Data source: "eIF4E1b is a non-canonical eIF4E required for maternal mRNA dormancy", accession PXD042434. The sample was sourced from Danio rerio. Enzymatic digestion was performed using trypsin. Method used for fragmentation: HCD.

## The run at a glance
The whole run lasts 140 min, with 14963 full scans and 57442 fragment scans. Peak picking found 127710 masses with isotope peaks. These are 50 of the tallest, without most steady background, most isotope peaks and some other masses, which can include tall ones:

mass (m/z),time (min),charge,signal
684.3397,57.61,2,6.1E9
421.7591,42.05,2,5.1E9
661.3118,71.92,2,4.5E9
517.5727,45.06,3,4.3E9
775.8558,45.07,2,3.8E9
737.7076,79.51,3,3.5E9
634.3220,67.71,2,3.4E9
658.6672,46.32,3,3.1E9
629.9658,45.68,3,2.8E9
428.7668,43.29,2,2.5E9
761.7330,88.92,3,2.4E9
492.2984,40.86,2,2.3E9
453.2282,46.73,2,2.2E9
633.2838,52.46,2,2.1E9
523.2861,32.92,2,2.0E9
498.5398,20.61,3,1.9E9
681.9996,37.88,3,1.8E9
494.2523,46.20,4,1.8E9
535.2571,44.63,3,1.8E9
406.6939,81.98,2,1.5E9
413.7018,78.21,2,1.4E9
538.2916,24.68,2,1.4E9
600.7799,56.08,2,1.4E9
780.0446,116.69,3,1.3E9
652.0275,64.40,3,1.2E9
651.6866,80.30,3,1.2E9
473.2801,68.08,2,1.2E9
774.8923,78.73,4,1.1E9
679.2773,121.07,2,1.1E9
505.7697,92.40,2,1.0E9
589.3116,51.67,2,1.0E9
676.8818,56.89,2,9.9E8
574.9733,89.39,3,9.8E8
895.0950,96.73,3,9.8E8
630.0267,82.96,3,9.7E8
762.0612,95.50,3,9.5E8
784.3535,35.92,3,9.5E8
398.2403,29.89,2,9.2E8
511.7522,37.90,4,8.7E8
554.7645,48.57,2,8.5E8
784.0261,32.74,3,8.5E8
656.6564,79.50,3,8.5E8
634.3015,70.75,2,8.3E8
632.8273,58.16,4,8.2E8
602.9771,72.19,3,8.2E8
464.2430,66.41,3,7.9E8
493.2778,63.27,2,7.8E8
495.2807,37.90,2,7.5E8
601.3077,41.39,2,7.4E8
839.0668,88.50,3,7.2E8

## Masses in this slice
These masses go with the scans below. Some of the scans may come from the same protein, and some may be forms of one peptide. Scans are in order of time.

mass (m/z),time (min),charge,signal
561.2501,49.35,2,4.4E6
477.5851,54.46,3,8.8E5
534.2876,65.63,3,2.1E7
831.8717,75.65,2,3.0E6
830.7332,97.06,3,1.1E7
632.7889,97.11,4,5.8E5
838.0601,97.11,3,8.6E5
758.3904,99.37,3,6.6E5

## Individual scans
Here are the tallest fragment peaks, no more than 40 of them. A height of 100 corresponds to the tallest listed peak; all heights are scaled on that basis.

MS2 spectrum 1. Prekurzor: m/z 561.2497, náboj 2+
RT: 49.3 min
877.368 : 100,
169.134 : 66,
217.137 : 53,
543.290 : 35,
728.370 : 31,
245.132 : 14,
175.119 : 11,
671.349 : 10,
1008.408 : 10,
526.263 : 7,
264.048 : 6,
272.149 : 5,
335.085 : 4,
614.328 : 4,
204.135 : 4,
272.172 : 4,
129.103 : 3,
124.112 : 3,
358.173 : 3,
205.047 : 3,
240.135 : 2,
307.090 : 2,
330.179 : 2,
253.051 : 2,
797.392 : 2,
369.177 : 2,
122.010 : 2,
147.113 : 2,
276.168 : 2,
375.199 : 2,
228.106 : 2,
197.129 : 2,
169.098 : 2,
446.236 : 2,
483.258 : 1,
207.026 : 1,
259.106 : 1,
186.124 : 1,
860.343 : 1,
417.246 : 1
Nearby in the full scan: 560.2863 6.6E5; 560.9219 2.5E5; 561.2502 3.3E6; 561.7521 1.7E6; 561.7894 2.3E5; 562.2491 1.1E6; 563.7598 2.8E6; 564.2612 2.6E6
Interpretation: LMC[+45.9877]GGAPAAER
Posterior probability: 0.90
Peak assignments:
877.368 : 100 (y(9)),
169.134 : 66 (n/a),
217.137 : 53 (a(2)),
543.290 : 35 (y(5)),
728.370 : 31 (y(8)),
245.132 : 14 (b(2)),
175.119 : 11 (y(1)),
671.349 : 10 (y(7)),
1008.408 : 10 (y(10)),
526.263 : 7 (y(5)-NH3),
264.048 : 6 (int. C[+45.9877]GG),
272.149 : 5 (y(5)++),
335.085 : 4 (int. C[+45.9877]GGA),
614.328 : 4 (y(6)),
204.135 : 4 (n/a),
272.172 : 4 (n/a),
129.103 : 3 (n/a),
124.112 : 3 (n/a),
358.173 : 3 (y(3)-NH3),
205.047 : 3 (n/a),
240.135 : 2 (int. APA),
307.090 : 2 (n/a),
330.179 : 2 (n/a),
253.051 : 2 (n/a),
797.392 : 2 (n/a),
369.177 : 2 (int. PAAE),
122.010 : 2 (n/a),
147.113 : 2 (n/a),
276.168 : 2 (n/a),
375.199 : 2 (y(3)),
228.106 : 2 (n/a),
197.129 : 2 (n/a),
169.098 : 2 (int. AP),
446.236 : 2 (y(4)),
483.258 : 1 (n/a),
207.026 : 1 (int. C[+45.9877]G),
259.106 : 1 (n/a),
186.124 : 1 (n/a),
860.343 : 1 (y(9)-NH3),
417.246 : 1 (n/a)

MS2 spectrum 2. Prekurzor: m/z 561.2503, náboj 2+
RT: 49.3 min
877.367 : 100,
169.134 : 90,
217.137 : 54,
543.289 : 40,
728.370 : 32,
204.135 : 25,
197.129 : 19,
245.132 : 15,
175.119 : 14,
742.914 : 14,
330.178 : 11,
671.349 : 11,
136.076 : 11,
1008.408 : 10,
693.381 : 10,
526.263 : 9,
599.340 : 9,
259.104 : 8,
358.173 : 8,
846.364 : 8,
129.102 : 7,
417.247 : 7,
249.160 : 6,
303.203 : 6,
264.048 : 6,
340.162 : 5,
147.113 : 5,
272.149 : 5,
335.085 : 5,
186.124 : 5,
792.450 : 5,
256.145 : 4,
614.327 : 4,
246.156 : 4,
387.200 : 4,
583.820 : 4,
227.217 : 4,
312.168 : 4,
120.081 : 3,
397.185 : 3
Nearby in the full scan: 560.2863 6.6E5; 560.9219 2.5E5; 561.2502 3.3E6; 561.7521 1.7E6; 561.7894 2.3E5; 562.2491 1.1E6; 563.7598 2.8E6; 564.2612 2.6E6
The same precursor as scan 1 and at about the same time. The peaks in common include scan 1's y(1), y(5), y(5)++, y(6), y(7), y(8), y(9) and y(10).
Interpretation: LMC[+45.9877]GGAPAAER
Posterior probability: 0.90
Peak assignments:
877.367 : 100 (y(9)),
169.134 : 90 (n/a),
217.137 : 54 (a(2)),
543.289 : 40 (y(5)),
728.370 : 32 (y(8)),
204.135 : 25 (n/a),
197.129 : 19 (n/a),
245.132 : 15 (b(2)),
175.119 : 14 (y(1)),
742.914 : 14 (n/a),
330.178 : 11 (n/a),
671.349 : 11 (y(7)),
136.076 : 11 (n/a),
1008.408 : 10 (y(10)),
693.381 : 10 (n/a),
526.263 : 9 (y(5)-NH3),
599.340 : 9 (n/a),
259.104 : 8 (n/a),
358.173 : 8 (y(3)-NH3),
846.364 : 8 (n/a),
129.102 : 7 (n/a),
417.247 : 7 (n/a),
249.160 : 6 (n/a),
303.203 : 6 (n/a),
264.048 : 6 (int. C[+45.9877]GG),
340.162 : 5 (n/a),
147.113 : 5 (n/a),
272.149 : 5 (y(5)++),
335.085 : 5 (int. C[+45.9877]GGA),
186.124 : 5 (n/a),
792.450 : 5 (n/a),
256.145 : 4 (n/a),
614.327 : 4 (y(6)),
246.156 : 4 (n/a),
387.200 : 4 (n/a),
583.820 : 4 (n/a),
227.217 : 4 (n/a),
312.168 : 4 (n/a),
120.081 : 3 (n/a),
397.185 : 3 (n/a)

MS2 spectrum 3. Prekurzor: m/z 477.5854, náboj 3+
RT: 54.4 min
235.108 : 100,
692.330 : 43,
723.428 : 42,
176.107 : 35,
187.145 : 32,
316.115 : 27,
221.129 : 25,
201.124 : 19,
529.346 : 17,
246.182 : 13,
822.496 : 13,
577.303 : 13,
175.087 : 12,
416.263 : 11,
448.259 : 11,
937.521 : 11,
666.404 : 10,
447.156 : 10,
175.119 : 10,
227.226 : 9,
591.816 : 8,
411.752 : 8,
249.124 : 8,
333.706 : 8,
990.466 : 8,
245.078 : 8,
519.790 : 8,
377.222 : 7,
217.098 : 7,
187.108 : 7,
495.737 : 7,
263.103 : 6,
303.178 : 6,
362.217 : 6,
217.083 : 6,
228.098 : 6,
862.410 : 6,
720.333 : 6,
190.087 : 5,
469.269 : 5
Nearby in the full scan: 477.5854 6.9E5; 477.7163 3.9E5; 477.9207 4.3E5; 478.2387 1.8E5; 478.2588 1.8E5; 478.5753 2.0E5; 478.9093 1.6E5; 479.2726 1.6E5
Interpretation: FTGSTDVGHLIQR
Posterior probability: 0.99
Peak assignments:
235.108 : 100 (n/a),
692.330 : 43 (n/a),
723.428 : 42 (y(6)),
176.107 : 35 (n/a),
187.145 : 32 (n/a),
316.115 : 27 (n/a),
221.129 : 25 (a(2)),
201.124 : 19 (n/a),
529.346 : 17 (y(4)),
246.182 : 13 (n/a),
822.496 : 13 (y(7)),
577.303 : 13 (n/a),
175.087 : 12 (n/a),
416.263 : 11 (y(3)),
448.259 : 11 (n/a),
937.521 : 11 (y(8)),
666.404 : 10 (y(5)),
447.156 : 10 (n/a),
175.119 : 10 (y(1)),
227.226 : 9 (n/a),
591.816 : 8 (y(11)++),
411.752 : 8 (y(7)++),
249.124 : 8 (b(2)),
333.706 : 8 (y(5)++),
990.466 : 8 (n/a),
245.078 : 8 (n/a),
519.790 : 8 (y(9)++),
377.222 : 7 (n/a),
217.098 : 7 (n/a),
187.108 : 7 (n/a),
495.737 : 7 (n/a),
263.103 : 6 (n/a),
303.178 : 6 (y(2)),
362.217 : 6 (y(6)++),
217.083 : 6 (n/a),
228.098 : 6 (n/a),
862.410 : 6 (n/a),
720.333 : 6 (n/a),
190.087 : 5 (n/a),
469.269 : 5 (y(8)++)

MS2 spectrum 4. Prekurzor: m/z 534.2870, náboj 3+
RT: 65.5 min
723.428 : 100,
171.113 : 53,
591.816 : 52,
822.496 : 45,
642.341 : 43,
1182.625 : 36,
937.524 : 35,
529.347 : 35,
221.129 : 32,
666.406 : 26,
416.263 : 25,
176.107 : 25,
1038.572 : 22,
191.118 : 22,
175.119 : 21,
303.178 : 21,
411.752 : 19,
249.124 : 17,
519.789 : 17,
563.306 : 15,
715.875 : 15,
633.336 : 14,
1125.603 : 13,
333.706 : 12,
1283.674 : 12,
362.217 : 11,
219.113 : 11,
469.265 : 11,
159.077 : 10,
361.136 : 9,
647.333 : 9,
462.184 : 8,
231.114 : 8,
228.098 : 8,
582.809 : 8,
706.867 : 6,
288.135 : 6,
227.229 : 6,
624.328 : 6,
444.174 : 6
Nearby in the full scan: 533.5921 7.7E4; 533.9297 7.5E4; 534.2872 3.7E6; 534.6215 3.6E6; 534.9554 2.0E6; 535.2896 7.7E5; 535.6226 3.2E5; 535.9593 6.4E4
Relative to scan 3, this peptide measures about 170.10 Da heavier. Shared peaks include that scan's y(6), y(6)++, y(7), y(7)++, y(8), y(8)++, y(9)++ and y(11)++.
Interpretation: VAFTGSTDVGHLIQR
Posterior probability: 0.99
Peak assignments:
723.428 : 100 (y(6)),
171.113 : 53 (b(2)),
591.816 : 52 (y(11)++),
822.496 : 45 (y(7)),
642.341 : 43 (y(12)++),
1182.625 : 36 (y(11)),
937.524 : 35 (y(8)),
529.347 : 35 (y(4)),
221.129 : 32 (int. FT-CO),
666.406 : 26 (y(5)),
416.263 : 25 (y(3)),
176.107 : 25 (n/a),
1038.572 : 22 (y(9)),
191.118 : 22 (int. AF-CO),
175.119 : 21 (y(1)),
303.178 : 21 (y(2)),
411.752 : 19 (y(7)++),
249.124 : 17 (int. FT),
519.789 : 17 (y(9)++),
563.306 : 15 (y(10)++),
715.875 : 15 (y(13)++),
633.336 : 14 (y(12)-H2O++),
1125.603 : 13 (y(10)),
333.706 : 12 (y(5)++),
1283.674 : 12 (y(12)),
362.217 : 11 (y(6)++),
219.113 : 11 (int. AF),
469.265 : 11 (y(8)++),
159.077 : 10 (int. TG),
361.136 : 9 (int. GSTD),
647.333 : 9 (n/a),
462.184 : 8 (n/a),
231.114 : 8 (int. FT-H2O),
228.098 : 8 (n/a),
582.809 : 8 (y(11)-H2O++),
706.867 : 6 (y(13)-H2O++),
288.135 : 6 (n/a),
227.229 : 6 (n/a),
624.328 : 6 (n/a),
444.174 : 6 (n/a)

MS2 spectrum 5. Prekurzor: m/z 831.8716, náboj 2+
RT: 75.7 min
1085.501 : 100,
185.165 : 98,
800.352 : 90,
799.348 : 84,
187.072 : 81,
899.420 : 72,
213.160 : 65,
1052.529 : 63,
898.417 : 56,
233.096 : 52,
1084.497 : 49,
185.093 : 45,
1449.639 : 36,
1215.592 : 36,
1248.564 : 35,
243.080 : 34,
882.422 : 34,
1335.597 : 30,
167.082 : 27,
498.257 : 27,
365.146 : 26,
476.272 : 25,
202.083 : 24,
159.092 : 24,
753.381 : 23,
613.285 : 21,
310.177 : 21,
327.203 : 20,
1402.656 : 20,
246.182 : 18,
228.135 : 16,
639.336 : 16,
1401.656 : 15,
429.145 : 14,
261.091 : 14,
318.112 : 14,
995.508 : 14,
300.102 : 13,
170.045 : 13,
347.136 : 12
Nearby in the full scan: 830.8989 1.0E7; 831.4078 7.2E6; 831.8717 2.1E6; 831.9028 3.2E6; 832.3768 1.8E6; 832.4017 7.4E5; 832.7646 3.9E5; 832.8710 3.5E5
Interpretation: EMGEYGLENYTEVK with an M+1 precursor
Posterior probability: 0.99
Peak assignments:
1085.501 : 100 (n/a),
185.165 : 98 (n/a),
800.352 : 90 (n/a),
799.348 : 84 (n/a),
187.072 : 81 (n/a),
899.420 : 72 (n/a),
213.160 : 65 (n/a),
1052.529 : 63 (y(9)),
898.417 : 56 (n/a),
233.096 : 52 (a(2)),
1084.497 : 49 (n/a),
185.093 : 45 (n/a),
1449.639 : 36 (n/a),
1215.592 : 36 (y(10)),
1248.564 : 35 (n/a),
243.080 : 34 (b(2)-H2O),
882.422 : 34 (y(7)),
1335.597 : 30 (n/a),
167.082 : 27 (n/a),
498.257 : 27 (y(8)++),
365.146 : 26 (n/a),
476.272 : 25 (y(4)),
202.083 : 24 (n/a),
159.092 : 24 (n/a),
753.381 : 23 (y(6)),
613.285 : 21 (n/a),
310.177 : 21 (n/a),
327.203 : 20 (n/a),
1402.656 : 20 (y(12) M+1),
246.182 : 18 (y(2)),
228.135 : 16 (n/a),
639.336 : 16 (y(5)),
1401.656 : 15 (y(12)),
429.145 : 14 (b(4)-H2O),
261.091 : 14 (b(2)),
318.112 : 14 (b(3)),
995.508 : 14 (y(8)),
300.102 : 13 (b(3)-H2O),
170.045 : 13 (n/a),
347.136 : 12 (n/a)

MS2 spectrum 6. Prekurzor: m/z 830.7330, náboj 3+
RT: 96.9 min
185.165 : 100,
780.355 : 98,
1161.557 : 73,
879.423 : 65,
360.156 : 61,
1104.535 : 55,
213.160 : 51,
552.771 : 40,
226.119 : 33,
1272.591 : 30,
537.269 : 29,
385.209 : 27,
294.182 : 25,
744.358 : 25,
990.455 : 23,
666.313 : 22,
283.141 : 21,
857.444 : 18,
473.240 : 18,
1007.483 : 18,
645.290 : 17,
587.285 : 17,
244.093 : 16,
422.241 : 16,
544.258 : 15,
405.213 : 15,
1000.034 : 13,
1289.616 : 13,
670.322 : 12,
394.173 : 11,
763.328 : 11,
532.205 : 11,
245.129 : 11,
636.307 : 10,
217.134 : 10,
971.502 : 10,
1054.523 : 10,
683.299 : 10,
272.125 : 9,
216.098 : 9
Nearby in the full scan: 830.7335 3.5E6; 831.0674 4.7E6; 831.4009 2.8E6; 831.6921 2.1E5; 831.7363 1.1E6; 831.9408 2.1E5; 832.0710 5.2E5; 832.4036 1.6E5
Interpretation: IVGDPFDLNTEQGPQVNEDQFK
Posterior probability: 0.99
Peak assignments:
185.165 : 100 (a(2)),
780.355 : 98 (y(6)),
1161.557 : 73 (y(10)),
879.423 : 65 (y(7)),
360.156 : 61 (int. DPF),
1104.535 : 55 (y(9)),
213.160 : 51 (b(2)),
552.771 : 40 (y(9)++),
226.119 : 33 (int. PQ),
1272.591 : 30 (y(11)-NH3),
537.269 : 29 (y(4)),
385.209 : 27 (b(4)),
294.182 : 25 (y(2)),
744.358 : 25 (b(7)),
990.455 : 23 (y(8)-NH3),
666.313 : 22 (y(5)),
283.141 : 21 (int. QGP),
857.444 : 18 (b(8)),
473.240 : 18 (int. PFDL),
1007.483 : 18 (y(8)),
645.290 : 17 (n/a),
587.285 : 17 (int. PFDLN),
244.093 : 16 (int. NE),
422.241 : 16 (y(3)),
544.258 : 15 (y(9)-NH3++),
405.213 : 15 (y(3)-NH3),
1000.034 : 13 (n/a),
1289.616 : 13 (y(11)),
670.322 : 12 (n/a),
394.173 : 11 (n/a),
763.328 : 11 (y(6)-NH3),
532.205 : 11 (n/a),
245.129 : 11 (int. PF),
636.307 : 10 (y(11)-H2O++),
217.134 : 10 (int. PF-CO),
971.502 : 10 (n/a),
1054.523 : 10 (b(10)-H2O),
683.299 : 10 (int. PQVNED),
272.125 : 9 (int. VGD),
216.098 : 9 (int. NT)

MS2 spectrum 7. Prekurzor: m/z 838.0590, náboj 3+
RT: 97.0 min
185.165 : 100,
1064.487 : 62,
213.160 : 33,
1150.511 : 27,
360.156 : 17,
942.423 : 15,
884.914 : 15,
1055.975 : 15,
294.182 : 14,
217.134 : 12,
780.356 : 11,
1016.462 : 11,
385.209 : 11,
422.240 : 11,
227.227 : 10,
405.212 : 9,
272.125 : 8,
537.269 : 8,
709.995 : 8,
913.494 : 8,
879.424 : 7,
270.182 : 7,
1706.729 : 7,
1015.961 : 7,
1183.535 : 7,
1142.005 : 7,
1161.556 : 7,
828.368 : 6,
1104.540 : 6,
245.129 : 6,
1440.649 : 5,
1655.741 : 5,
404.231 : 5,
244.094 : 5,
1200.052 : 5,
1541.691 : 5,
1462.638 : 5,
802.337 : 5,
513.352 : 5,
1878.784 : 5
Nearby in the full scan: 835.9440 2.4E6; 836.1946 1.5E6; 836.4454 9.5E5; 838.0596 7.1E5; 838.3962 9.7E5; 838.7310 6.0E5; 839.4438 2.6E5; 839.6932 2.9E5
Against scan 6, the neutral mass is about 21.98 Da heavier. The peaks in common include that scan's b(4), y(2), y(3), y(4), y(6), y(7), y(9) and y(10).
Interpretation: IVGDPFDLNTEQGPQVNEDQFK + a sodium ion in place of a proton (+21.982 Da) (site open)
Posterior probability: 0.90
Peak assignments:
185.165 : 100 (a(2)),
1064.487 : 62 (y(18)++),
213.160 : 33 (b(2)),
1150.511 : 27 (y(20)++),
360.156 : 17 (int. DPF),
942.423 : 15 (y(16)++),
884.914 : 15 (y(15)++),
1055.975 : 15 (y(18)-NH3++),
294.182 : 14 (y(2)),
217.134 : 12 (int. PF-CO),
780.356 : 11 (y(6)),
1016.462 : 11 (y(17)++ M+1),
385.209 : 11 (b(4)),
422.240 : 11 (y(3)),
227.227 : 10 (n/a),
405.212 : 9 (y(3)-NH3),
272.125 : 8 (int. VGD),
537.269 : 8 (y(4)),
709.995 : 8 (n/a),
913.494 : 8 (n/a),
879.424 : 7 (y(7)),
270.182 : 7 (b(3)),
1706.729 : 7 (n/a),
1015.961 : 7 (y(17)++),
1183.535 : 7 (n/a),
1142.005 : 7 (y(20)-NH3++),
1161.556 : 7 (y(10)),
828.368 : 6 (y(14)++),
1104.540 : 6 (y(9)),
245.129 : 6 (int. PF),
1440.649 : 5 (y(12)),
1655.741 : 5 (y(14)),
404.231 : 5 (y(3)-H2O),
244.094 : 5 (int. NE),
1200.052 : 5 (y(21)++),
1541.691 : 5 (y(13)),
1462.638 : 5 (n/a),
802.337 : 5 (n/a),
513.352 : 5 (n/a),
1878.784 : 5 (n/a)

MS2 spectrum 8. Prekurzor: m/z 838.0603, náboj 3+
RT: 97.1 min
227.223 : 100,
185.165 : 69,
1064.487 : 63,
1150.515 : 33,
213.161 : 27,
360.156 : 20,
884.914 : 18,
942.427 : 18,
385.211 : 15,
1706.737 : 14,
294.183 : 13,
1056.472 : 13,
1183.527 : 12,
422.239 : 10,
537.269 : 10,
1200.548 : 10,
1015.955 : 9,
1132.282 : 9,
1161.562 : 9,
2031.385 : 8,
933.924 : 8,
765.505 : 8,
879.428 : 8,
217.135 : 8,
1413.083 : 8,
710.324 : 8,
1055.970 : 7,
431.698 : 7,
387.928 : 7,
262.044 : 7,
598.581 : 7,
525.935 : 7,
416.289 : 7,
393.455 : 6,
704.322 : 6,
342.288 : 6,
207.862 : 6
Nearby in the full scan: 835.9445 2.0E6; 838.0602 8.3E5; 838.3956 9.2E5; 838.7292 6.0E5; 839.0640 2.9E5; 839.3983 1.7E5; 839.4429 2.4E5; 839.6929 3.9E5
Interpretation: IVGDPFDLNTEQGPQVNEDQFK, carrying a sodium ion in place of a proton (+21.982 Da) at an undetermined site
Posterior probability: 0.40
Peak assignments:
227.223 : 100 (n/a),
185.165 : 69 (a(2)),
1064.487 : 63 (y(18)++),
1150.515 : 33 (y(20)++),
213.161 : 27 (b(2)),
360.156 : 20 (int. DPF),
884.914 : 18 (y(15)++),
942.427 : 18 (y(16)++),
385.211 : 15 (b(4)),
1706.737 : 14 (n/a),
294.183 : 13 (y(2)),
1056.472 : 13 (y(18)-NH3++ M+1),
1183.527 : 12 (n/a),
422.239 : 10 (y(3)),
537.269 : 10 (y(4)),
1200.548 : 10 (n/a),
1015.955 : 9 (y(17)++),
1132.282 : 9 (n/a),
1161.562 : 9 (y(10)),
2031.385 : 8 (n/a),
933.924 : 8 (y(16)-NH3++),
765.505 : 8 (n/a),
879.428 : 8 (y(7)),
217.135 : 8 (n/a),
1413.083 : 8 (n/a),
710.324 : 8 (n/a),
1055.970 : 7 (y(18)-NH3++),
431.698 : 7 (y(7)-NH3++),
387.928 : 7 (n/a),
262.044 : 7 (n/a),
598.581 : 7 (n/a),
525.935 : 7 (n/a),
416.289 : 7 (n/a),
393.455 : 6 (n/a),
704.322 : 6 (n/a),
342.288 : 6 (n/a),
207.862 : 6 (n/a)

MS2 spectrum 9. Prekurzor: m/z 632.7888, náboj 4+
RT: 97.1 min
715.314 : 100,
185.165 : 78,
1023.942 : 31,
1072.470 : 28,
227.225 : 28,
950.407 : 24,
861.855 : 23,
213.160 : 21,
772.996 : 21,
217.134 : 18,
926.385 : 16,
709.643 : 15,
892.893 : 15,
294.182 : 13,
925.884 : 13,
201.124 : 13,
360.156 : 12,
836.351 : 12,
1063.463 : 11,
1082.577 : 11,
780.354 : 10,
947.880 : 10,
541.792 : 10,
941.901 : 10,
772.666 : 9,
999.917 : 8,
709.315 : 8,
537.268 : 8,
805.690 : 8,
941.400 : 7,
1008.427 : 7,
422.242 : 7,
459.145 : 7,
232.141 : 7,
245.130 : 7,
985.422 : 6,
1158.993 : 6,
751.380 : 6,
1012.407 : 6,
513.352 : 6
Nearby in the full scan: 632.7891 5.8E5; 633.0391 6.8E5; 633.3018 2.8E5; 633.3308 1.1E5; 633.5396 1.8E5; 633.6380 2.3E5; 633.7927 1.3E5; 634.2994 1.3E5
Interpretation: IVGDPFDLNTEQGPQVNEDQFK plus a calcium ion in place of two protons (+37.947 Da), site not determined
Posterior probability: 0.40
Peak assignments:
715.314 : 100 (n/a),
185.165 : 78 (a(2)),
1023.942 : 31 (y(17)++),
1072.470 : 28 (y(18)++),
227.225 : 28 (n/a),
950.407 : 24 (y(16)++),
861.855 : 23 (n/a),
213.160 : 21 (b(2)),
772.996 : 21 (n/a),
217.134 : 18 (int. PF-CO),
926.385 : 16 (n/a),
709.643 : 15 (n/a),
892.893 : 15 (y(15)++),
294.182 : 13 (y(2)),
925.884 : 13 (n/a),
201.124 : 13 (n/a),
360.156 : 12 (int. DPF),
836.351 : 12 (y(14)++),
1063.463 : 11 (y(18)-H2O++),
1082.577 : 11 (n/a),
780.354 : 10 (y(6)),
947.880 : 10 (n/a),
541.792 : 10 (n/a),
941.901 : 10 (y(16)-NH3++),
772.666 : 9 (n/a),
999.917 : 8 (n/a),
709.315 : 8 (n/a),
537.268 : 8 (y(4)),
805.690 : 8 (n/a),
941.400 : 7 (y(16)-H2O++),
1008.427 : 7 (n/a),
422.242 : 7 (y(3)),
459.145 : 7 (n/a),
232.141 : 7 (n/a),
245.130 : 7 (int. PF),
985.422 : 6 (n/a),
1158.993 : 6 (n/a),
751.380 : 6 (n/a),
1012.407 : 6 (n/a),
513.352 : 6 (n/a)

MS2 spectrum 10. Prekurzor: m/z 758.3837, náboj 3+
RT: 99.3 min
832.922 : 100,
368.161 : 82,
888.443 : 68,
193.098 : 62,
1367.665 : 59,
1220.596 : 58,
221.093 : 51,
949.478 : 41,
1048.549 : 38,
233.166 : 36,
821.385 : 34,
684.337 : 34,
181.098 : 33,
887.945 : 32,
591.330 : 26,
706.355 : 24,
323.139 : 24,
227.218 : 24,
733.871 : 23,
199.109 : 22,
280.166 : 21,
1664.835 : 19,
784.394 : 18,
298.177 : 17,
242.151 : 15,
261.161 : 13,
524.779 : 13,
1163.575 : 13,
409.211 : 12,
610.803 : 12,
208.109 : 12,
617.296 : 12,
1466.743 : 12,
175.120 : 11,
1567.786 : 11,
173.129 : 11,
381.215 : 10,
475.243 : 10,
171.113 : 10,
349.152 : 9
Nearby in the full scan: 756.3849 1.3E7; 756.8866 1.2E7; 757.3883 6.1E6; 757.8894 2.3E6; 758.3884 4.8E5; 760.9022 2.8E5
Interpretation: GYFIQPTVFGDVKDDMTIAR
Posterior probability: 0.99
Peak assignments:
832.922 : 100 (y(15)++),
368.161 : 82 (b(3)),
888.443 : 68 (y(16)-NH3++),
193.098 : 62 (a(2)),
1367.665 : 59 (y(12)),
1220.596 : 58 (y(11)),
221.093 : 51 (b(2)),
949.478 : 41 (y(8)),
1048.549 : 38 (y(9)),
233.166 : 36 (int. FI-CO),
821.385 : 34 (y(7)),
684.337 : 34 (y(12)++),
181.098 : 33 (int. PT-H2O),
887.945 : 32 (y(16)-H2O++),
591.330 : 26 (y(5)),
706.355 : 24 (b(6)),
323.139 : 24 (n/a),
227.218 : 24 (n/a),
733.871 : 23 (y(13)++),
199.109 : 22 (int. PT),
280.166 : 21 (int. PTV-H2O),
1664.835 : 19 (y(15)),
784.394 : 18 (b(14)++),
298.177 : 17 (int. PTV),
242.151 : 15 (int. IQ),
261.161 : 13 (int. FI),
524.779 : 13 (y(9)++),
1163.575 : 13 (y(10)),
409.211 : 12 (n/a),
610.803 : 12 (y(11)++),
208.109 : 12 (n/a),
617.296 : 12 (int. PTVFGD),
1466.743 : 12 (y(13)),
175.120 : 11 (y(1)),
1567.786 : 11 (b(14)),
173.129 : 11 (n/a),
381.215 : 10 (n/a),
475.243 : 10 (y(8)++),
171.113 : 10 (int. PT-CO),
349.152 : 9 (n/a)

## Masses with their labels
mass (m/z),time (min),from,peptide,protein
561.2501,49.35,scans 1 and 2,LMC[+45.9877]GGAPAAER,aldh2.2
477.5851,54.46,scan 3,FTGSTDVGHLIQR,aldh2.2
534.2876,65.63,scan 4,VAFTGSTDVGHLIQR,aldh2.2
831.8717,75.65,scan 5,EMGEYGLENYTEVK with an M+1 precursor,aldh2.2
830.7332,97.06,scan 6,IVGDPFDLNTEQGPQVNEDQFK,aldh2.2
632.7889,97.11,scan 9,"IVGDPFDLNTEQGPQVNEDQFK and a calcium ion in place of two protons (+37.947 Da), position not fixed by the fragments (only a guess)","aldh2.2, if the peptide is right"
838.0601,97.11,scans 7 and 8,"IVGDPFDLNTEQGPQVNEDQFK, carrying a sodium ion in place of a proton (+21.982 Da) at an undetermined site",aldh2.2
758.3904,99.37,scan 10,GYFIQPTVFGDVKDDMTIAR,aldh2.2

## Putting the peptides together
- Scans 1, 2, 3, 4, 5, 6, 7 and 10: 6 peptides of aldehyde dehydrogenase (NAD(+)) (aldh2.2, Q6TH48). These scans cover residues 257-271, 346-367, 383-413 and 492-505 of its 516 residues. Scans 8 and 9 may belong here too.